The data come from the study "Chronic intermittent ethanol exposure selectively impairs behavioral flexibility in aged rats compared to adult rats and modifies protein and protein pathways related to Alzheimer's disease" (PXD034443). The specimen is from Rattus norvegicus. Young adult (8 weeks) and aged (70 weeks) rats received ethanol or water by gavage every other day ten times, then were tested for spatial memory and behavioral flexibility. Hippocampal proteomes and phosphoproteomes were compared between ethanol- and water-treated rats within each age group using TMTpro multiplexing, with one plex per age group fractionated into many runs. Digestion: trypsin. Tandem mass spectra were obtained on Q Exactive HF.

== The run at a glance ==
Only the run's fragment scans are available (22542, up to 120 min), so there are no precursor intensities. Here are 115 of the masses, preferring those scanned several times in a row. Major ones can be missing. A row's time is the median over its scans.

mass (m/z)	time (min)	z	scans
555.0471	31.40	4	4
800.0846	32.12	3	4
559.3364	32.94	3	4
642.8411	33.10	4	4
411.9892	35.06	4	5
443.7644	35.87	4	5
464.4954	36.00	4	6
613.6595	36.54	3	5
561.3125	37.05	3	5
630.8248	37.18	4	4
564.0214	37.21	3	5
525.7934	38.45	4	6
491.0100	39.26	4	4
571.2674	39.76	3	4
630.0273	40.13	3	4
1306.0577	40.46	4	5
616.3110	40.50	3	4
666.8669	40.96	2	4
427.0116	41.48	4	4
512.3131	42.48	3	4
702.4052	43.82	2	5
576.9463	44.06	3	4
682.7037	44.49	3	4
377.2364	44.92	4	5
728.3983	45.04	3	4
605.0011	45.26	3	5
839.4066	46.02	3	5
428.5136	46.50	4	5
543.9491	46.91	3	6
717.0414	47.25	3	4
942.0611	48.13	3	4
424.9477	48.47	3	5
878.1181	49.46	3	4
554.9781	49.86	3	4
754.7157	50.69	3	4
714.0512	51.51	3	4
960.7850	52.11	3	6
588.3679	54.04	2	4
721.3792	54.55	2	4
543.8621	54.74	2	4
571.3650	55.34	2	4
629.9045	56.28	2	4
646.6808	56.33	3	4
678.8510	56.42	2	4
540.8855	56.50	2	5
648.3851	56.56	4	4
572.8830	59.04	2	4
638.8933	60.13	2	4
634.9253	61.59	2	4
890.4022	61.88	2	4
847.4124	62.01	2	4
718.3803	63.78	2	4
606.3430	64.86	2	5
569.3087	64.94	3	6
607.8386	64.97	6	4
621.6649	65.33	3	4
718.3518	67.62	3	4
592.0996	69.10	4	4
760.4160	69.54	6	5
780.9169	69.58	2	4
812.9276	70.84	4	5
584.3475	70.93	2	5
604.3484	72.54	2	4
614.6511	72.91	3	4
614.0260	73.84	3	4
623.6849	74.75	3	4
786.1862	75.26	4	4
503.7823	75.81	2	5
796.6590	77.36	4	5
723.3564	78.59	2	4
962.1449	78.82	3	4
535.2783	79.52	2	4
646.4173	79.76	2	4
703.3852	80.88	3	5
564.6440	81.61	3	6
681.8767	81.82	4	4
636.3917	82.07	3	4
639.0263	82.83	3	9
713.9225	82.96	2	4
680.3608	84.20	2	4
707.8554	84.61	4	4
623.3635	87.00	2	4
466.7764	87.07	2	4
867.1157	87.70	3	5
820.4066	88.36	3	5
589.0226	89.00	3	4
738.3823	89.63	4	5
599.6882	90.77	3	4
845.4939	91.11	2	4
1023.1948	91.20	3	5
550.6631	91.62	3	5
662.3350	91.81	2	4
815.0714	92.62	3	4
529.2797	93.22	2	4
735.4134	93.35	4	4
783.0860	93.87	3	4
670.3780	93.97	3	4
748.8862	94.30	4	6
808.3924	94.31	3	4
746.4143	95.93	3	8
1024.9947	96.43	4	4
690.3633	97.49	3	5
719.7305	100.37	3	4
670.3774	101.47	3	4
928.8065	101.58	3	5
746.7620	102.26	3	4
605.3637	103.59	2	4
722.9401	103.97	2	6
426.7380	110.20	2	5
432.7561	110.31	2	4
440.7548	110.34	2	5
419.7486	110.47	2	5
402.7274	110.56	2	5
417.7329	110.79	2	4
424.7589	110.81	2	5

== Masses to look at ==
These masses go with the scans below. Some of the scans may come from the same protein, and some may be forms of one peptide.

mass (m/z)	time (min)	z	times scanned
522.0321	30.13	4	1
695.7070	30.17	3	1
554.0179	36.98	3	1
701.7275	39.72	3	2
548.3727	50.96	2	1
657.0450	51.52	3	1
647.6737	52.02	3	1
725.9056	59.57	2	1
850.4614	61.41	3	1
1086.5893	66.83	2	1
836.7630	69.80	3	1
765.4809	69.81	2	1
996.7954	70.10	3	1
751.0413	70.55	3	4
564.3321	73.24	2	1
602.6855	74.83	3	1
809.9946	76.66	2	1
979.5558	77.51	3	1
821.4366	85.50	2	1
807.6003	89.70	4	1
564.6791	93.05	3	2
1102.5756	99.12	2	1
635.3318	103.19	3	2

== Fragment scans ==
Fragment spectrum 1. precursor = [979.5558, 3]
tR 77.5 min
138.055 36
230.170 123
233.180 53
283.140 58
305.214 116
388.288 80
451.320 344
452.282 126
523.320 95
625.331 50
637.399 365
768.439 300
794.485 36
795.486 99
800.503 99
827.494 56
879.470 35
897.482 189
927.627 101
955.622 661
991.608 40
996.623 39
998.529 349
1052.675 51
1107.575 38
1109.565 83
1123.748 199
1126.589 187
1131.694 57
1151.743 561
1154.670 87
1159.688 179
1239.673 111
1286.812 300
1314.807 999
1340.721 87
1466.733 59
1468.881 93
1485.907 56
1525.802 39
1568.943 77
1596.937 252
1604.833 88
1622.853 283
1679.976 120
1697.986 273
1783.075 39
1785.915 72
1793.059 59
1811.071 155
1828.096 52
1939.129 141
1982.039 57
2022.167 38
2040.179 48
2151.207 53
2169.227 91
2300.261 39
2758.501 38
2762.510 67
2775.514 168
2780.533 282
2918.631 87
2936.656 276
Suggested sequence: (+304.21)-FAK(+304.21)PVYPGQTLQTEMWK(+304.21)
Reliability: near certain, 99%
Protein: Peroxisomal multifunctional enzyme type 2 (Hsd17b4, P97852)
Fragment matches: 283.140 [int(PGQ)], 305.214 [whole tag], 451.320 [y1+], 452.282 [b1+], 523.320 [b2+], 625.331 [int(PGQTLQ)], 637.399 [y2+], 768.439 [y3+], 879.470 [y4-H2O+], 897.482 [y4+], 927.627 [a3+], 955.622 [b3+], 998.529 [y5+], 1052.675 [b4+], 1109.565 [y6-NH3+], 1123.748 [a5+], 1126.589 [y6+], 1151.743 [b5+], 1239.673 [y7+], 1286.812 [a6+], 1314.807 [b6+], 1340.721 [y8+], 1468.881 [b8+], 1525.802 [y10+], 1568.943 [a9+], 1596.937 [b9+], 1604.833 [y11-H2O+], 1622.853 [y11+], 1679.976 [b10-H2O+], 1697.986 [b10+], 1783.075 [a11+], 1785.915 [y12+], 1793.059 [b11-H2O+], 1811.071 [b11+], 1939.129 [b12+], 1982.039 [y14+], 2022.167 [b13-H2O+], 2040.179 [b13+], 2151.207 [b14-H2O+], 2169.227 [b14+], 2300.261 [b15+], 2936.656 [prec+]

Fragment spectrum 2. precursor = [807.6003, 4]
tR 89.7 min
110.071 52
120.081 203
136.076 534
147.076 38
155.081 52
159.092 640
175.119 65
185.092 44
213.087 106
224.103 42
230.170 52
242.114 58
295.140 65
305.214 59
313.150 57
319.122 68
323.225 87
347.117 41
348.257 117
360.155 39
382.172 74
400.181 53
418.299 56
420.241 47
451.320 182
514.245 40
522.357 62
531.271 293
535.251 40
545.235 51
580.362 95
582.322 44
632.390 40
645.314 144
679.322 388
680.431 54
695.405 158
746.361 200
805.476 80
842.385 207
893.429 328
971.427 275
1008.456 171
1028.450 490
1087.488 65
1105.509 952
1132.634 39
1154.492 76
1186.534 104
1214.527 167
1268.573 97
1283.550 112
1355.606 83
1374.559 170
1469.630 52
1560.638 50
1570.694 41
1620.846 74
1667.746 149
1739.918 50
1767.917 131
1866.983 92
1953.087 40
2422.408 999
Suggested sequence: (+304.21)-DGSDYEGWC(+57.02)WPGSASYPDFTNPQMR
Reliability: near certain, 99%
Protein: Glucosidase II alpha subunit (Ganab, D3ZAN3)
Fragment matches: 120.081 [imm. F], 136.076 [imm. Y], 155.081 [int(PG)], 159.092 [imm. W], 175.119 [y1+], 185.092 [int(PD-CO)], 213.087 [int(PD)], 224.103 [int(PGS-H2O)], 242.114 [int(PGS)], 295.140 [int(TNP-H2O)], 305.214 [whole tag], 313.150 [int(TNP)], 319.122 [int(WC(+57.02)-CO)], 347.117 [int(WC(+57.02))], 360.155 [int(PDF)], 400.181 [int(PGSAS)], 420.241 [b1+], 514.245 [y4-NH3+], 531.271 [y4+], 645.314 [y5+], 679.322 [b4+], 746.361 [y6+], 842.385 [b5+], 893.429 [y7+], 971.427 [b6+], 1008.456 [y8+], 1028.450 [b7+], 1087.488 [y9-H2O+], 1105.509 [y9+], 1186.534 [a8+], 1214.527 [b8+], 1268.573 [y10+], 1355.606 [y11+], 1374.559 [b9+], 1560.638 [b10+], 1570.694 [y14+], 1667.746 [y15+]

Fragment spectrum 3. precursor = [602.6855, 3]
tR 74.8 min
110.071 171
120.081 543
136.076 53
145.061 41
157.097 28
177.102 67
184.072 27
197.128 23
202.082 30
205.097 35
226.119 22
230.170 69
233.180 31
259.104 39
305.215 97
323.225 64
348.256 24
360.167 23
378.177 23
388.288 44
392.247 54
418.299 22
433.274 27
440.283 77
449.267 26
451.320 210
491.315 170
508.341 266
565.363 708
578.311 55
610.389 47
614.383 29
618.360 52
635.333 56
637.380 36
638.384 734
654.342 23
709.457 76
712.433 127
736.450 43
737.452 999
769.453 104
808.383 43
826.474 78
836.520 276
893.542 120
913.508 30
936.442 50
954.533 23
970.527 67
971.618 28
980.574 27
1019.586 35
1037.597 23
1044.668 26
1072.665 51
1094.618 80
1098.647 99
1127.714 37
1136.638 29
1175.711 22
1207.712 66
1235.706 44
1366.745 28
Suggested sequence: (+304.21)-SVFVVGSGGFGGK(+304.21)
Reliability: near certain, 99%
Protein: Peroxisomal multifunctional enzyme type 2 (Hsd17b4, P97852)
Fragment matches: 120.081 [imm. F], 145.061 [int(GS)], 157.097 [int(VG)], 177.102 [int(GF-CO)], 184.072 [int(GSG-H2O)], 202.082 [int(GSG)], 205.097 [int(GF)], 259.104 [int(GSGG)], 305.215 [whole tag], 392.247 [b1+], 451.320 [y1+], 491.315 [b2+], 508.341 [y2+], 565.363 [y3+], 610.389 [a3+], 638.384 [b3+], 709.457 [a4+], 712.433 [y4+], 737.452 [b4+], 769.453 [y5+], 826.474 [y6+], 836.520 [b5+], 893.542 [b6+], 913.508 [y7+], 970.527 [y8+], 980.574 [b7+], 1019.586 [b8-H2O+], 1037.597 [b8+], 1094.618 [b9+]

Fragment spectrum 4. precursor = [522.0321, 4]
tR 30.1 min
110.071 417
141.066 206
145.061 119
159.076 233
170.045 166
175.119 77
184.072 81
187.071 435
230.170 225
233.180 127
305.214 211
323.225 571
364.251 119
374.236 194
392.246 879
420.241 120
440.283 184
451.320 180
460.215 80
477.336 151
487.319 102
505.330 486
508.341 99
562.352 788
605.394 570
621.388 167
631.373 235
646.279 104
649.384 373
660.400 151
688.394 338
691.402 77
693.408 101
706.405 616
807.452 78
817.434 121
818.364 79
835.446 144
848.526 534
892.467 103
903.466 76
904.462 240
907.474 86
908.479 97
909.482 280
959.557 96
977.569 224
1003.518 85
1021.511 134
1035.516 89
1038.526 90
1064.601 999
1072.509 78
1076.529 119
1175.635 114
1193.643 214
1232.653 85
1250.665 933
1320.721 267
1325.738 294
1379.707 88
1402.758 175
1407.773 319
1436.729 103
Suggested sequence: (+304.21)-SLGSGEGESESRPGK(+304.21)
Reliability: near certain, 99%
Protein: Regulator of G-protein signaling 14 (Rgs14, O08773)
Fragment matches: 145.061 [int(GS)], 159.076 [int(GE-CO)], 187.071 [int(GE)], 305.214 [whole tag], 364.251 [a1+], 392.246 [b1+], 451.320 [y1+], 460.215 [int(SESR)], 477.336 [a2+], 487.319 [b2-H2O+], 505.330 [b2+], 508.341 [y2+], 562.352 [b3+], 605.394 [y3+], 621.388 [a4+], 631.373 [b4-H2O+], 649.384 [b4+], 688.394 [b5-H2O+], 706.405 [b5+], 807.452 [a6+], 817.434 [b6-H2O+], 835.446 [b6+], 848.526 [y5+], 892.467 [b7+], 959.557 [y6-H2O+], 977.569 [y6+], 1021.511 [b8+], 1064.601 [y7+], 1175.635 [y8-H2O+], 1193.643 [y8+], 1232.653 [y9-H2O+], 1250.665 [y9+], 1379.707 [y10+], 1436.729 [y11+]

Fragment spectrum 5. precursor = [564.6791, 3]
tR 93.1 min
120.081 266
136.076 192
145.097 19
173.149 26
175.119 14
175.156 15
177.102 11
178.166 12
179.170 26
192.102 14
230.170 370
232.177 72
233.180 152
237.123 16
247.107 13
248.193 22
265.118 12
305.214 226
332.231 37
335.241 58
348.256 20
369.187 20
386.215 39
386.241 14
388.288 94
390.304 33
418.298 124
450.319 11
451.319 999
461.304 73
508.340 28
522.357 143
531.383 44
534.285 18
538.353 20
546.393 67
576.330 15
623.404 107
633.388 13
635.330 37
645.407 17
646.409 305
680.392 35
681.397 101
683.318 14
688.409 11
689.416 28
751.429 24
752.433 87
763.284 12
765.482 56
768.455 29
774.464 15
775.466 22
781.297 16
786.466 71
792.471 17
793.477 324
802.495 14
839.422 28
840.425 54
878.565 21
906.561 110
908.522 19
Suggested sequence: (+304.21)-IIDFIYTAK(+304.21)
Reliability: near certain, 99%
Protein: Kelch-like 9 (Drosophila) (Klhl9, B5DEL5)
Fragment matches: 120.081 [imm. F], 136.076 [imm. Y], 237.123 [int(YT-CO)], 247.107 [int(YT-H2O)], 265.118 [int(YT)], 305.214 [whole tag], 390.304 [a1+], 418.298 [b1+], 451.319 [y1+], 522.357 [y2+], 531.383 [b2+], 623.404 [y3+], 646.409 [b3+], 765.482 [a4+], 768.455 [y4-H2O+], 775.466 [b4-H2O+], 786.466 [y4+], 793.477 [b4+], 878.565 [a5+], 906.561 [b5+]

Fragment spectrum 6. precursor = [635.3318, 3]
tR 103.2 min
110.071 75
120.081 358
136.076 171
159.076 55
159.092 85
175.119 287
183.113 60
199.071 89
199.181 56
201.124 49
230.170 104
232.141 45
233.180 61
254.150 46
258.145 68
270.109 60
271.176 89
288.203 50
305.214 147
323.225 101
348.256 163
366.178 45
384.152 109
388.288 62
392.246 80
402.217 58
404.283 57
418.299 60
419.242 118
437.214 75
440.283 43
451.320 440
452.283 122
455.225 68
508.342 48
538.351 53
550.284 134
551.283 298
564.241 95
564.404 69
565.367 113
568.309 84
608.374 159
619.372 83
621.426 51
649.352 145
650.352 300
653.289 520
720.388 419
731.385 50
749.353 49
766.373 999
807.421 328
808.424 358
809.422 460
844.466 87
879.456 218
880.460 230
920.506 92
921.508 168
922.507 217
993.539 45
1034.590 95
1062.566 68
Suggested sequence: no peptide assigned

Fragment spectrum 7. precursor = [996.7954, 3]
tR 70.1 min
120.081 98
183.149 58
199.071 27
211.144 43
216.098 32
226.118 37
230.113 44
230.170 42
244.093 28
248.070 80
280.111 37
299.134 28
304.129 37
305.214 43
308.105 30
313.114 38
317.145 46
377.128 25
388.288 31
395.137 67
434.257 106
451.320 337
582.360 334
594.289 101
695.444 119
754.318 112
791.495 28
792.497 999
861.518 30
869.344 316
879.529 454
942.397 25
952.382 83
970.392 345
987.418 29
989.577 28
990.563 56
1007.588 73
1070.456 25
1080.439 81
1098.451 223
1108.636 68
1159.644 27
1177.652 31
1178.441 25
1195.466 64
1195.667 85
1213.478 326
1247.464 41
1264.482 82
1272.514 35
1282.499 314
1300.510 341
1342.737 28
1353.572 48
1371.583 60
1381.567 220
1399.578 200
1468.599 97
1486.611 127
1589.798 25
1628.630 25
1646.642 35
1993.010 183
Suggested sequence: (+304.21)-EC(+57.02)C(+57.02)DTQDSVSC(+57.02)FSTQSPLMK(+304.21)
Reliability: near certain, 99%
Protein: Vitamin D-binding protein (Gc, P04276)
Fragment matches: 120.081 [imm. F], 183.149 [int(PL-CO)], 211.144 [int(PL)], 216.098 [int(QS)], 230.113 [int(TQ)], 244.093 [int(QD)], 248.070 [int(SC(+57.02))], 280.111 [int(C(+57.02)F-CO)], 299.134 [int(STQ-H2O)], 305.214 [whole tag], 308.105 [int(C(+57.02)F)], 317.145 [int(STQ)], 377.128 [int(SC(+57.02)F-H2O)], 395.137 [int(SC(+57.02)F)], 434.257 [b1+], 451.320 [y1+], 582.360 [y2+], 594.289 [b2+], 695.444 [y3+], 754.318 [b3+], 792.497 [y4+], 861.518 [y5-H2O+], 869.344 [b4+], 879.529 [y5+], 942.397 [a5+], 952.382 [b5-H2O+], 970.392 [b5+], 989.577 [y6-H2O+], 990.563 [y6-NH3+], 1007.588 [y6+], 1070.456 [a6+], 1080.439 [b6-H2O+], 1098.451 [b6+], 1108.636 [y7+], 1177.652 [y8-H2O+], 1195.466 [b7-H2O+], 1195.667 [y8+], 1213.478 [b7+], 1272.514 [a8+], 1282.499 [b8-H2O+], 1300.510 [b8+], 1342.737 [y9+], 1371.583 [a9+], 1381.567 [b9-H2O+], 1399.578 [b9+], 1468.599 [b10-H2O+], 1486.611 [b10+], 1589.798 [y11+], 1628.630 [b11-H2O+], 1646.642 [b11+]

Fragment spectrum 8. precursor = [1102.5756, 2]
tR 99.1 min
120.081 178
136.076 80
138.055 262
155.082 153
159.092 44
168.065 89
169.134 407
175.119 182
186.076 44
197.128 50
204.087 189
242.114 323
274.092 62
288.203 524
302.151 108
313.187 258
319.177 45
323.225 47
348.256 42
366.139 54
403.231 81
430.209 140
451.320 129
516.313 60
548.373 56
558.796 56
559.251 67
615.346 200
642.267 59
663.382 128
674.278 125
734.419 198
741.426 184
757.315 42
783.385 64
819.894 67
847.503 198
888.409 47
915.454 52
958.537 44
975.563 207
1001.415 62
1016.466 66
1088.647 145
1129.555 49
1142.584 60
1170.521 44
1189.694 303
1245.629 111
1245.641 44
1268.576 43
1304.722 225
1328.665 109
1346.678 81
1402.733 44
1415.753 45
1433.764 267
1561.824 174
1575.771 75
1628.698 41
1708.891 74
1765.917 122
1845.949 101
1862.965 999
Suggested sequence: none found

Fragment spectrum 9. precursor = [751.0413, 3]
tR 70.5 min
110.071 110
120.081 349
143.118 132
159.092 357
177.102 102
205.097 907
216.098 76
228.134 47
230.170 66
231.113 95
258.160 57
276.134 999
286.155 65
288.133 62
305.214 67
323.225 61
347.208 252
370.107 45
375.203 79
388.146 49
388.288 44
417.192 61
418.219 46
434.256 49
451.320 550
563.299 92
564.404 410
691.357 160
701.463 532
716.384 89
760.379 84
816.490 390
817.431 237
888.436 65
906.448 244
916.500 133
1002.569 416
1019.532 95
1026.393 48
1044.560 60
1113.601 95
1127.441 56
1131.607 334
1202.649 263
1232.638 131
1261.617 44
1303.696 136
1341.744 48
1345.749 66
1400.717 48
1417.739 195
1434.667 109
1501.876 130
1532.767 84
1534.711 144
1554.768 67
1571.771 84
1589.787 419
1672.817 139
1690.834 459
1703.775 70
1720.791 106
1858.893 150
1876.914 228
Suggested sequence: FGAVWTGDNTAEWDHLK(+304.21)
Reliability: near certain, 99%
Protein: Glucosidase II alpha subunit (Ganab, D3ZAN3)
Fragment matches: 110.071 [imm. H], 120.081 [imm. F], 159.092 [imm. W], 177.102 [a2+], 205.097 [b2+], 216.098 [int(NT)], 228.134 [int(GAV)], 258.160 [int(VW-CO)], 276.134 [b3+], 286.155 [int(VW)], 288.133 [int(WT)], 305.214 [whole tag], 347.208 [a4+], 375.203 [b4+], 388.146 [int(TGDN)], 451.320 [y1+], 564.404 [y2+], 701.463 [y3+], 816.490 [y4+], 1002.569 [y5+], 1113.601 [y6-H2O+], 1131.607 [y6+], 1202.649 [y7+], 1303.696 [y8+], 1400.717 [y9-NH3+], 1417.739 [y9+], 1532.767 [y10+], 1571.771 [y11-H2O+], 1589.787 [y11+], 1672.817 [y12-H2O+], 1690.834 [y12+], 1858.893 [y13-H2O+], 1876.914 [y13+]

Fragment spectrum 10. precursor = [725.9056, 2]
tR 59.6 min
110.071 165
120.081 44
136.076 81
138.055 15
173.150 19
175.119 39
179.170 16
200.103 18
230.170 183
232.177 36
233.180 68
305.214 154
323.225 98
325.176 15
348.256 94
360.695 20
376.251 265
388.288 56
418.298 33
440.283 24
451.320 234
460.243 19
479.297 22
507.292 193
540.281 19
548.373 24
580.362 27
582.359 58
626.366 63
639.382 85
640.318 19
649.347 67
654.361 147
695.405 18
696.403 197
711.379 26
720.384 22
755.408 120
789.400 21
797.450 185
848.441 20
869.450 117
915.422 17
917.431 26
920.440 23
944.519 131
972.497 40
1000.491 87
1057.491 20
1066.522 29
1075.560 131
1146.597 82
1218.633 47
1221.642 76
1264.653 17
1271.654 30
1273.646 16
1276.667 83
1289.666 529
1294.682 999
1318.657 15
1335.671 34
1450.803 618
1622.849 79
Suggested sequence: (+304.21)-AMFTGGMK(+304.21)
Reliability: near certain, 99%
Protein: Kelch-like 9 (Drosophila) (Klhl9, B5DEL5)
Fragment matches: 120.081 [imm. F], 305.214 [whole tag], 348.256 [a1+], 376.251 [b1+], 451.320 [y1+], 479.297 [a2+], 507.292 [b2+], 582.359 [y2+], 626.366 [a3+], 639.382 [y3+], 654.361 [b3+], 696.403 [y4+], 755.408 [b4+], 797.450 [y5+], 869.450 [b6+], 944.519 [y6+], 972.497 [a7+], 1000.491 [b7+], 1075.560 [y7+], 1450.803 [prec+]

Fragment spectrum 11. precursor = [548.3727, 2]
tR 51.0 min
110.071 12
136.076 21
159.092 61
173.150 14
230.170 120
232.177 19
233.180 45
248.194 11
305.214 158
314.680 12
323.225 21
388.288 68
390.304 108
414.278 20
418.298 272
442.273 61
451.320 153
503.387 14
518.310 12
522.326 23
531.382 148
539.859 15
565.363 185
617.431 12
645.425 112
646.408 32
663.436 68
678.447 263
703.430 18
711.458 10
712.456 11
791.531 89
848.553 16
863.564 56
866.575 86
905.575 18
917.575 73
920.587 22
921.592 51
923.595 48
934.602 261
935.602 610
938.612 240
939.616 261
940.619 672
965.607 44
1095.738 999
Suggested sequence: no peptide assigned

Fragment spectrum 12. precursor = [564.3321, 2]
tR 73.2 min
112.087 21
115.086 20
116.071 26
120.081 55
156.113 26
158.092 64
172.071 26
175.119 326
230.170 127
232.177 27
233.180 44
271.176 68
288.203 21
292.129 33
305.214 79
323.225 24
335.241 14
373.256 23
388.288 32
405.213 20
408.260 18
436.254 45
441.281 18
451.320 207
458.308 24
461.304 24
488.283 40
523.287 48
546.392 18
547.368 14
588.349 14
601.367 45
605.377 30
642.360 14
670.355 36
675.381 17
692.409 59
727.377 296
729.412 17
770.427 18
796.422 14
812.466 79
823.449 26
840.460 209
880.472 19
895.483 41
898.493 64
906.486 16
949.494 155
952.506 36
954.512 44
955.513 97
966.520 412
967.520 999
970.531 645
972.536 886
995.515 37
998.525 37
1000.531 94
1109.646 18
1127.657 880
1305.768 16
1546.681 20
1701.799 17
Suggested sequence: (+304.21)-MSFGLLR
Reliability: near certain, 99%
Protein: Essential MCU regulator, mitochondrial (Smdt1, A6HT67)
Fragment matches: 112.087 [imm. R-NH3], 120.081 [imm. F], 158.092 [y1-NH3+], 175.119 [y1+], 271.176 [y2-NH3+], 288.203 [y2+], 305.214 [whole tag], 408.260 [a1+], 436.254 [b1+], 441.281 [y4-NH3+], 458.308 [y4+], 523.287 [b2+], 588.349 [y5-NH3+], 605.377 [y5+], 642.360 [a3+], 670.355 [b3+], 675.381 [y6-NH3+], 692.409 [y6+], 727.377 [b4+], 812.466 [a5+], 840.460 [b5+], 1127.657 [prec+]

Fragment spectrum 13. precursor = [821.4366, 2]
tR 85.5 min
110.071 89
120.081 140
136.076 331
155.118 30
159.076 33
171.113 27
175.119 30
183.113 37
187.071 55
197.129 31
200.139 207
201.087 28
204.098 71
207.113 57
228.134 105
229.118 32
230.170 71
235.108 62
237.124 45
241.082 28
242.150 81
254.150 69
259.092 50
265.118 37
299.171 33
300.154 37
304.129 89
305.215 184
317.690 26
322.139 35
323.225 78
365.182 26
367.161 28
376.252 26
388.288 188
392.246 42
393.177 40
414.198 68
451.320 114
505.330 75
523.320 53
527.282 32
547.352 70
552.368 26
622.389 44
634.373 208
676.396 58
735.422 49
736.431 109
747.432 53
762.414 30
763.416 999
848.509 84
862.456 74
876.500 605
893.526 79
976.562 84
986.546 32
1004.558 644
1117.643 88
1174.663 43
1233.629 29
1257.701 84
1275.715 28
Suggested sequence: (+304.21)-SLEELQIGTYAN
Reliability: near certain, 99%
Protein: 5'-AMP-activated protein kinase subunit gamma-1 (Prkag1, P80385)
Fragment matches: 136.076 [imm. Y], 159.076 [int(GT)], 171.113 [int(IG)], 187.071 [y2-NH3+], 204.098 [y2+], 207.113 [int(YA-CO)], 235.108 [int(YA)], 237.124 [int(TY-CO)], 241.082 [int(EE-H2O)], 242.150 [int(LQ)], 259.092 [int(EE)], 265.118 [int(TY)], 299.171 [int(QIG)], 304.129 [int(GTY-H2O)], 305.215 [whole tag], 322.139 [int(GTY)], 367.161 [y3+], 392.246 [b1+], 393.177 [int(GTYA)], 505.330 [b2+], 634.373 [b3+], 735.422 [a4+], 763.416 [b4+], 848.509 [a5+], 876.500 [b5+], 976.562 [a6+], 986.546 [b6-H2O+], 1004.558 [b6+], 1117.643 [b7+], 1174.663 [b8+], 1257.701 [b9-H2O+], 1275.715 [b9+]

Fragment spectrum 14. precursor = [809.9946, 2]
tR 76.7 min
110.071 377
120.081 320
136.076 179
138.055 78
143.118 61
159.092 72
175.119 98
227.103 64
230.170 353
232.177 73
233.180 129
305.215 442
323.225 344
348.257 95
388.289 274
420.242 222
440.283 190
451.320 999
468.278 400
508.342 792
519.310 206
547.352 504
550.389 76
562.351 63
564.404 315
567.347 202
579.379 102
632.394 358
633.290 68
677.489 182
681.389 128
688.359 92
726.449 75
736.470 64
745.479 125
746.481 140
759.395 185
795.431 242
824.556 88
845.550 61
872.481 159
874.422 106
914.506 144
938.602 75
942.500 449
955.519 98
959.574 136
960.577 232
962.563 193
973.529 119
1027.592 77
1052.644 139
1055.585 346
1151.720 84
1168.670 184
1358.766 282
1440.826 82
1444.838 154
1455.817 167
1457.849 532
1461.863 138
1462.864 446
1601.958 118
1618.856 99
Suggested sequence: (+304.21)-YVNNFILK(+304.21)
Reliability: near certain, 99%
Protein: Kelch-like 9 (Drosophila) (Klhl9, B5DEL5)
Fragment matches: 120.081 [imm. F], 136.076 [imm. Y], 305.215 [whole tag], 440.283 [a1+], 451.320 [y1+], 468.278 [b1+], 564.404 [y2+], 567.347 [b2+], 677.489 [y3+], 681.389 [b3+], 795.431 [b4+], 824.556 [y4+], 914.506 [a5+], 938.602 [y5+], 942.500 [b5+], 1027.592 [a6+], 1052.644 [y6+], 1055.585 [b6+], 1151.720 [y7+], 1168.670 [b7+]

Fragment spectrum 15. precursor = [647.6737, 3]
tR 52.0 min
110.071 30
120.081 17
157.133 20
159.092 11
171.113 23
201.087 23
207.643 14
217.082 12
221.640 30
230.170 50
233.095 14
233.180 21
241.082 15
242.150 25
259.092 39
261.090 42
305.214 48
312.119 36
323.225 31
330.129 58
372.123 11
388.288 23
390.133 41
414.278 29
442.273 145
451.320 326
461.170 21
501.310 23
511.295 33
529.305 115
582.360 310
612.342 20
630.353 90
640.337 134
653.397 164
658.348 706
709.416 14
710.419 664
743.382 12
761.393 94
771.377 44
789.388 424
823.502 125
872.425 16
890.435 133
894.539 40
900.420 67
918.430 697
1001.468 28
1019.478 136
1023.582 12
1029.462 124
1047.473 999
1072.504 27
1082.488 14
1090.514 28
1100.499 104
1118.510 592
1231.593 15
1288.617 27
Suggested sequence: (+304.21)-HSEMEEAIGAMK(+304.21)
Reliability: near certain, 99%
Protein: Serine/threonine-protein kinase MRCK beta (Cdc42bpb, Q7TT49)
Fragment matches: 110.071 [imm. H], 171.113 [int(IG)], 201.087 [int(EA)], 217.082 [int(SE)], 221.640 [b1++], 233.095 [int(EM-CO)], 241.082 [int(EE-H2O)], 242.150 [int(AIG)], 259.092 [int(EE)], 261.090 [int(EM)], 305.214 [whole tag], 312.119 [int(EEA-H2O)], 330.129 [int(EEA)], 372.123 [int(EME-H2O)], 390.133 [int(EME)], 414.278 [a1+], 442.273 [b1+], 451.320 [y1+], 461.170 [int(MEEA)], 501.310 [a2+], 511.295 [b2-H2O+], 529.305 [b2+], 582.360 [y2+], 630.353 [a3+], 640.337 [b3-H2O+], 653.397 [y3+], 658.348 [b3+], 710.419 [y4+], 761.393 [a4+], 771.377 [b4-H2O+], 789.388 [b4+], 823.502 [y5+], 890.435 [a5+], 894.539 [y6+], 900.420 [b5-H2O+], 918.430 [b5+], 1019.478 [a6+], 1023.582 [y7+], 1029.462 [b6-H2O+], 1047.473 [b6+], 1090.514 [a7+], 1100.499 [b7-H2O+], 1118.510 [b7+], 1231.593 [b8+], 1288.617 [b9+]

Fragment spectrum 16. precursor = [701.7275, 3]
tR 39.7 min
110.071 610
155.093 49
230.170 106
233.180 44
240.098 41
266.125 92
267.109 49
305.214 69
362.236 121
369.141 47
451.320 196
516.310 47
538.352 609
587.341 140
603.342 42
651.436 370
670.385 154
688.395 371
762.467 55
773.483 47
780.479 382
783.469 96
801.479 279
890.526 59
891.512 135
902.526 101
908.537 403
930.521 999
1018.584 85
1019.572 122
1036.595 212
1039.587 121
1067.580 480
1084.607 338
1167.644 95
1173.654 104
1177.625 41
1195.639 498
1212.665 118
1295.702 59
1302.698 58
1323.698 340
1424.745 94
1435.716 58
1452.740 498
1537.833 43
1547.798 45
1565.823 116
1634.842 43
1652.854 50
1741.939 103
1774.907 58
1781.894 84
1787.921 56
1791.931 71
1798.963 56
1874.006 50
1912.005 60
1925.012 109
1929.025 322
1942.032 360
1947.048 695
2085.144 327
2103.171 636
Suggested sequence: (+304.21)-GPGATLEHQQEISK(+304.21)
Reliability: near certain, 99%
Protein: Serine/threonine-protein kinase MRCK beta (Cdc42bpb, Q7TT49)
Fragment matches: 110.071 [imm. H], 266.125 [int(HQ)], 267.109 [int(EH)], 305.214 [whole tag], 362.236 [b1+], 451.320 [y1+], 516.310 [b3+], 538.352 [y2+], 587.341 [b4+], 651.436 [y3+], 670.385 [b5-H2O+], 688.395 [b5+], 762.467 [y4-H2O+], 773.483 [a6+], 780.479 [y4+], 783.469 [b6-H2O+], 801.479 [b6+], 890.526 [y5-H2O+], 891.512 [y5-NH3+], 902.526 [a7+], 908.537 [y5+], 930.521 [b7+], 1018.584 [y6-H2O+], 1019.572 [y6-NH3+], 1036.595 [y6+], 1039.587 [a8+], 1067.580 [b8+], 1167.644 [a9+], 1173.654 [y7+], 1177.625 [b9-H2O+], 1195.639 [b9+], 1295.702 [a10+], 1302.698 [y8+], 1323.698 [b10+], 1424.745 [a11+], 1435.716 [b11-NH3+], 1452.740 [b11+], 1537.833 [a12+], 1565.823 [b12+], 1634.842 [b13-H2O+], 1652.854 [b13+], 1741.939 [y13+], 2103.171 [prec+]

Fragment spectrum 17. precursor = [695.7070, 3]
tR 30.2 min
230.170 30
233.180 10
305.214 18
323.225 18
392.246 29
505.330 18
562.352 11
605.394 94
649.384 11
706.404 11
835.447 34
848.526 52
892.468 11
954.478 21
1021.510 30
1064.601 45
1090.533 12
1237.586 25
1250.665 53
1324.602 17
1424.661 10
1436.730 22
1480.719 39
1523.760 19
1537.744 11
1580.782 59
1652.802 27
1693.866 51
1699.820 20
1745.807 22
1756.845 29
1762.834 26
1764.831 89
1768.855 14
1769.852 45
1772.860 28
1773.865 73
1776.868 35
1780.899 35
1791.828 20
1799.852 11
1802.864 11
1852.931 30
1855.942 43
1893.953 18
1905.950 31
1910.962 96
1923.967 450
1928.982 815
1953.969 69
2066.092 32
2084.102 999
The same neutral mass as scan 4, in a different charge state and at about the same time. The peaks in common include scan 4's b6+, b7+, b8+, y3+, y5+, y7+, y9+ and y11+.
Suggested sequence: (+304.21)-SLGSGEGESESRPGK(+304.21)
Reliability: near certain, 99%
Protein: Regulator of G-protein signaling 14 (Rgs14, O08773)
Fragment matches: 305.214 [whole tag], 392.246 [b1+], 505.330 [b2+], 562.352 [b3+], 605.394 [y3+], 649.384 [b4+], 706.404 [b5+], 835.447 [b6+], 848.526 [y5+], 892.468 [b7+], 1021.510 [b8+], 1064.601 [y7+], 1090.533 [b9-H2O+], 1237.586 [b10+], 1250.665 [y9+], 1436.730 [y11+], 1480.719 [b12+], 1523.760 [y12+], 1580.782 [y13+], 1693.866 [y14+]

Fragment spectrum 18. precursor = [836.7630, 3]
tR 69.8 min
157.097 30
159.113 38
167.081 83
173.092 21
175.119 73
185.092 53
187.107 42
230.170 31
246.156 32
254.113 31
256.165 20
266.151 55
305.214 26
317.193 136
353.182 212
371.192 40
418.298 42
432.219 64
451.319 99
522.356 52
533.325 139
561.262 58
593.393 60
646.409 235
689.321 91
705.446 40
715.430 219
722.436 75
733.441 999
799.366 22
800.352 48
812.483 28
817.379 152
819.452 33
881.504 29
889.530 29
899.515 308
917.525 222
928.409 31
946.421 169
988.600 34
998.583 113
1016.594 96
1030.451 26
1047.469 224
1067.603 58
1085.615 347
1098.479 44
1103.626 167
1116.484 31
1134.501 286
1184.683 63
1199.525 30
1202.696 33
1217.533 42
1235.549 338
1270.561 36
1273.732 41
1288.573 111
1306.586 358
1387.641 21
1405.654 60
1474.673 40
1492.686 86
Suggested sequence: (+304.21)-LDLSPSVSVATSTEQQEDAAR
Reliability: near certain, 99%
Protein: Serine/threonine-protein kinase MRCK beta (Cdc42bpb, Q7TT49)
Fragment matches: 157.097 [int(SP-CO)], 159.113 [int(SV-CO)], 167.081 [int(SP-H2O)], 173.092 [int(AT)], 175.119 [y1+], 185.092 [int(SP)], 187.107 [int(SV)], 246.156 [y2+], 305.214 [whole tag], 317.193 [y3+], 371.192 [int(SPSV)], 418.298 [b1+], 432.219 [y4+], 533.325 [b2+], 561.262 [y5+], 646.409 [b3+], 689.321 [y6+], 705.446 [a4+], 715.430 [b4-H2O+], 733.441 [b4+], 799.366 [y7-H2O+], 800.352 [y7-NH3+], 812.483 [b5-H2O+], 817.379 [y7+], 889.530 [a6+], 899.515 [b6-H2O+], 917.525 [b6+], 928.409 [y8-H2O+], 946.421 [y8+], 988.600 [a7+], 998.583 [b7-H2O+], 1016.594 [b7+], 1030.451 [y9-NH3+], 1047.469 [y9+], 1085.615 [b8-H2O+], 1103.626 [b8+], 1116.484 [y10-H2O+], 1134.501 [y10+], 1184.683 [b9-H2O+], 1202.696 [b9+], 1217.533 [y11-H2O+], 1235.549 [y11+], 1273.732 [b10+], 1288.573 [y12-H2O+], 1306.586 [y12+], 1387.641 [y13-H2O+], 1405.654 [y13+], 1474.673 [y14-H2O+], 1492.686 [y14+]

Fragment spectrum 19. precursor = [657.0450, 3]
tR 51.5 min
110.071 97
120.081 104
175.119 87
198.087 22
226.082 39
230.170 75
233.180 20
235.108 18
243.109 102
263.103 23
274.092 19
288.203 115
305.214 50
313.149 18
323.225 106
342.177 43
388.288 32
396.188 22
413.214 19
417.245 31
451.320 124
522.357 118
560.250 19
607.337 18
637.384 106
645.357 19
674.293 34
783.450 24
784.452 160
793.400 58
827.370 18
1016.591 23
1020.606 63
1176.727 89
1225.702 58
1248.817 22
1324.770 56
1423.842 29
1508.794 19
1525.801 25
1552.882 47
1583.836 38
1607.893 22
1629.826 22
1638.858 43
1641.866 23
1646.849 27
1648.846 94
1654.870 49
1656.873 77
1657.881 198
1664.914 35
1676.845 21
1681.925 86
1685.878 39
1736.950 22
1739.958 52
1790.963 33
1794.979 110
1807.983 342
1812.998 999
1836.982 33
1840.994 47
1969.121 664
Suggested sequence: (+304.21)-GSSAADK(+304.21)VVEEIR
Reliability: near certain, 99%
Protein: Peroxisomal multifunctional enzyme type 2 (Hsd17b4, P97852)
Fragment matches: 175.119 [y1+], 288.203 [y2+], 305.214 [whole tag], 417.245 [y3+], 607.337 [b4+], 645.357 [y5+], 793.400 [b6+], 1176.727 [y7+], 1225.702 [b7+], 1324.770 [b8+], 1423.842 [b9+], 1552.882 [b10+], 1607.893 [y12+], 1681.925 [b11+], 1969.121 [prec+]

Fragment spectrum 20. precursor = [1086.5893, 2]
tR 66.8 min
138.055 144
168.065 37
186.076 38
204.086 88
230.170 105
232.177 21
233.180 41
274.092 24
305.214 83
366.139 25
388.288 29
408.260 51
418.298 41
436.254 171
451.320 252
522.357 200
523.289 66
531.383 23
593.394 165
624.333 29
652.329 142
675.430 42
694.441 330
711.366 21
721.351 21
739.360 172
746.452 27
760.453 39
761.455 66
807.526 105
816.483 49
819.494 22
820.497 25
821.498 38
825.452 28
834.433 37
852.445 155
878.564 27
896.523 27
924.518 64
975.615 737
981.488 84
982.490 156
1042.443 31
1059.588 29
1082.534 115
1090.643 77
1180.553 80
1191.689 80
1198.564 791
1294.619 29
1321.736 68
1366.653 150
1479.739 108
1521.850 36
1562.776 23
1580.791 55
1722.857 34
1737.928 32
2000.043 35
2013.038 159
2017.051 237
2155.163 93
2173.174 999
Suggested sequence: (+304.21)-MSESLETDPAITAAK(+304.21)
Reliability: near certain, 99%
Protein: Ras-related protein Rab-3C (Rab3c, P62824)
Fragment matches: 305.214 [whole tag], 408.260 [a1+], 436.254 [b1+], 451.320 [y1+], 522.357 [y2+], 523.289 [b2+], 593.394 [y3+], 624.333 [a3+], 652.329 [b3+], 694.441 [y4+], 711.366 [a4+], 721.351 [b4-H2O+], 739.360 [b4+], 807.526 [y5+], 825.452 [y13++], 834.433 [b5-H2O+], 852.445 [b5+], 878.564 [y6+], 975.615 [y7+], 981.488 [b6+], 1082.534 [b7+], 1090.643 [y8+], 1191.689 [y9+], 1294.619 [b9+]

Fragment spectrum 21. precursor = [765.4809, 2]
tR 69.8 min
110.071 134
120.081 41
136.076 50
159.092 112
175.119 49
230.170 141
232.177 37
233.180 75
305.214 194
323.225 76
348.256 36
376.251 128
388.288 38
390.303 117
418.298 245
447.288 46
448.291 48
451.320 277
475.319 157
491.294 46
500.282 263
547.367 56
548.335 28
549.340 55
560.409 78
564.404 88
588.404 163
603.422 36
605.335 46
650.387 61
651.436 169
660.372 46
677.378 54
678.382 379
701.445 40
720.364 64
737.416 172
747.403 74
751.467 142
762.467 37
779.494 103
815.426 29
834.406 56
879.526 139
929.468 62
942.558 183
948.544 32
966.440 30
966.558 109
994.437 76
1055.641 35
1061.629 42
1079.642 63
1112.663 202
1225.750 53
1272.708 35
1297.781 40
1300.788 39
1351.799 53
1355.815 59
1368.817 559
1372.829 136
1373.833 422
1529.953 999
Suggested sequence: (+304.21)-IGIYQSLK(+304.21)
Reliability: near certain, 99%
Protein: Solute carrier family 25 member 14 (Slc25a14, A0A8I6A296)
Fragment matches: 136.076 [imm. Y], 305.214 [whole tag], 390.303 [a1+], 418.298 [b1+], 451.320 [y1+], 475.319 [b2+], 560.409 [a3+], 564.404 [y2+], 588.404 [b3+], 651.436 [y3+], 751.467 [b4+], 762.467 [y4-NH3+], 779.494 [y4+], 879.526 [b5+], 942.558 [y5+], 948.544 [b6-H2O+], 966.558 [b6+], 1055.641 [y6+], 1061.629 [b7-H2O+], 1079.642 [b7+], 1112.663 [y7+], 1529.953 [prec+]

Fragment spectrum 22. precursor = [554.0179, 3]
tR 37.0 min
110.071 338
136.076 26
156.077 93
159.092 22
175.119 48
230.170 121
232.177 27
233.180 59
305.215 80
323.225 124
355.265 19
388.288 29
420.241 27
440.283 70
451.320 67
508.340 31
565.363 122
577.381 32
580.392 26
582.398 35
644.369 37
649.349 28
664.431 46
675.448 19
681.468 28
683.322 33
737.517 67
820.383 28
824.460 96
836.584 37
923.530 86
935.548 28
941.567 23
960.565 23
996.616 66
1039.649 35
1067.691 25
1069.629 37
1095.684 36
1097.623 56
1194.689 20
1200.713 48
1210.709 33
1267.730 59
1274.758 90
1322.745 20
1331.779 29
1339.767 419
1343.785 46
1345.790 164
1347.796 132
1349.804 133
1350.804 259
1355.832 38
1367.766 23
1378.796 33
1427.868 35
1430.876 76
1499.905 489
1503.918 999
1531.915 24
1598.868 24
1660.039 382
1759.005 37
Suggested sequence: (+304.21)-K(+304.21)VC(+57.02)VGGK(+304.21)
Reliability: very likely, 90%
Protein: Serine/threonine-protein phosphatase 2A 55 kDa regulatory subunit B beta isoform (Ppp2r2b, P36877)
Fragment matches: 305.215 [whole tag], 451.320 [y1+], 508.340 [y2+], 565.363 [y3+], 664.431 [y4+], 737.517 [b1+], 824.460 [y5+], 836.584 [b2+], 923.530 [y6+], 996.616 [b3+], 1067.691 [a4+], 1095.684 [b4+], 1660.039 [prec+]

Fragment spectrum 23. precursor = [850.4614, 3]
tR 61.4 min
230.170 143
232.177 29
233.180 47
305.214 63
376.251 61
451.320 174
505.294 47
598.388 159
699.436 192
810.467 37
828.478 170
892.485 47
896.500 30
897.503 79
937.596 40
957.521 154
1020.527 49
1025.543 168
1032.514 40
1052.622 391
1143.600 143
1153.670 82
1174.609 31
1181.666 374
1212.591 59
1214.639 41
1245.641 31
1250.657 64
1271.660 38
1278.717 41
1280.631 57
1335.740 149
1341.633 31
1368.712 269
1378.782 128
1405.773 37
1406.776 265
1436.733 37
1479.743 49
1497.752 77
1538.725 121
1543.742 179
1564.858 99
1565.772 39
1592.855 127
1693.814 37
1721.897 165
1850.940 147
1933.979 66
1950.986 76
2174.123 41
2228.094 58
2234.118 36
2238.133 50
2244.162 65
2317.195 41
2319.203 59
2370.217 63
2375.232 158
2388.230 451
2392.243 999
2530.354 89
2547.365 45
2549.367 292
Suggested sequence: (+304.21)-AEK(+304.21)DEPGAWEETFK(+304.21)
Reliability: near certain, 99%
Protein: Glucosidase II alpha subunit (Ganab, D3ZAN3)
Fragment matches: 305.214 [whole tag], 376.251 [b1+], 451.320 [y1+], 505.294 [b2+], 598.388 [y2+], 699.436 [y3+], 810.467 [y4-H2O+], 828.478 [y4+], 937.596 [b3+], 957.521 [y5+], 1052.622 [b4+], 1143.600 [y6+], 1153.670 [a5+], 1181.666 [b5+], 1214.639 [y7+], 1271.660 [y8+], 1278.717 [b6+], 1335.740 [b7+], 1368.712 [y9+], 1378.782 [a8+], 1406.776 [b8+], 1479.743 [y10-H2O+], 1497.752 [y10+], 1564.858 [a9+], 1592.855 [b9+], 1721.897 [b10+], 1850.940 [b11+], 1933.979 [b12-H2O+], 2174.123 [y13+], 2549.367 [prec+]

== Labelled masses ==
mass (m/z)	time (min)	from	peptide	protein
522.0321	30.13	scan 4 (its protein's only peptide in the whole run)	(+304.21)-SLGSGEGESESRPGK(+304.21)	Rgs14 (rests on one peptide)
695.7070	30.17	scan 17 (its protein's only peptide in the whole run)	(+304.21)-SLGSGEGESESRPGK(+304.21)	Rgs14 (rests on one peptide)
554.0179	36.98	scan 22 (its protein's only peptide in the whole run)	(+304.21)-K(+304.21)VC(+57.02)VGGK(+304.21)	Ppp2r2b (rests on one peptide)
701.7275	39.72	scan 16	(+304.21)-GPGATLEHQQEISK(+304.21)	Cdc42bpb
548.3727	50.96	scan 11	no label	-
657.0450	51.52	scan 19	(+304.21)-GSSAADK(+304.21)VVEEIR	Hsd17b4
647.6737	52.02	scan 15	(+304.21)-HSEMEEAIGAMK(+304.21)	Cdc42bpb
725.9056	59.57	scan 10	(+304.21)-AMFTGGMK(+304.21)	Klhl9
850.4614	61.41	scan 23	(+304.21)-AEK(+304.21)DEPGAWEETFK(+304.21)	Ganab
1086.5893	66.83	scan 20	(+304.21)-MSESLETDPAITAAK(+304.21)	Rab3c
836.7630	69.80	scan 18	(+304.21)-LDLSPSVSVATSTEQQEDAAR	Cdc42bpb
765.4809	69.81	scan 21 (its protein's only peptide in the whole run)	(+304.21)-IGIYQSLK(+304.21)	Slc25a14 (rests on one peptide)
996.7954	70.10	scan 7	(+304.21)-EC(+57.02)C(+57.02)DTQDSVSC(+57.02)FSTQSPLMK(+304.21)	Gc
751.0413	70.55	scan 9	FGAVWTGDNTAEWDHLK(+304.21)	Ganab
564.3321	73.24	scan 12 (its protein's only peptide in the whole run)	(+304.21)-MSFGLLR	Smdt1 (rests on one peptide)
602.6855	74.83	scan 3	(+304.21)-SVFVVGSGGFGGK(+304.21)	Hsd17b4
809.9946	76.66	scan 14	(+304.21)-YVNNFILK(+304.21)	Klhl9
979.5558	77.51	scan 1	(+304.21)-FAK(+304.21)PVYPGQTLQTEMWK(+304.21)	Hsd17b4
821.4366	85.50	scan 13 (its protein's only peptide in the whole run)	(+304.21)-SLEELQIGTYAN	Prkag1 (rests on one peptide)
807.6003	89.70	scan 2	(+304.21)-DGSDYEGWC(+57.02)WPGSASYPDFTNPQMR	Ganab
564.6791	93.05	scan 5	(+304.21)-IIDFIYTAK(+304.21)	Klhl9
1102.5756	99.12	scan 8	no label	-
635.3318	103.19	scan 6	no label	-

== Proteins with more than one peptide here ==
- Scans 1, 3 and 19: 3 peptides of Peroxisomal multifunctional enzyme type 2 (Hsd17b4, P97852). These scans cover residues 51-63, 459-471 and 562-578 of its 735 residues.
- Scans 2, 9 and 23: 3 peptides of Glucosidase II alpha subunit (Ganab, D3ZAN3). These scans cover residues 240-253, 516-540 and 633-649 of its 966 residues.
- Scans 5, 10 and 14: 3 peptides of Kelch-like 9 (Drosophila) (Klhl9, B5DEL5). These scans cover residues 79-86, 106-114 and 172-179 of its 617 residues.
- Scans 15, 16 and 18: 3 peptides of Serine/threonine-protein kinase MRCK beta (Cdc42bpb, Q7TT49). These scans cover residues 672-685, 748-759 and 981-1001 of its 1713 residues.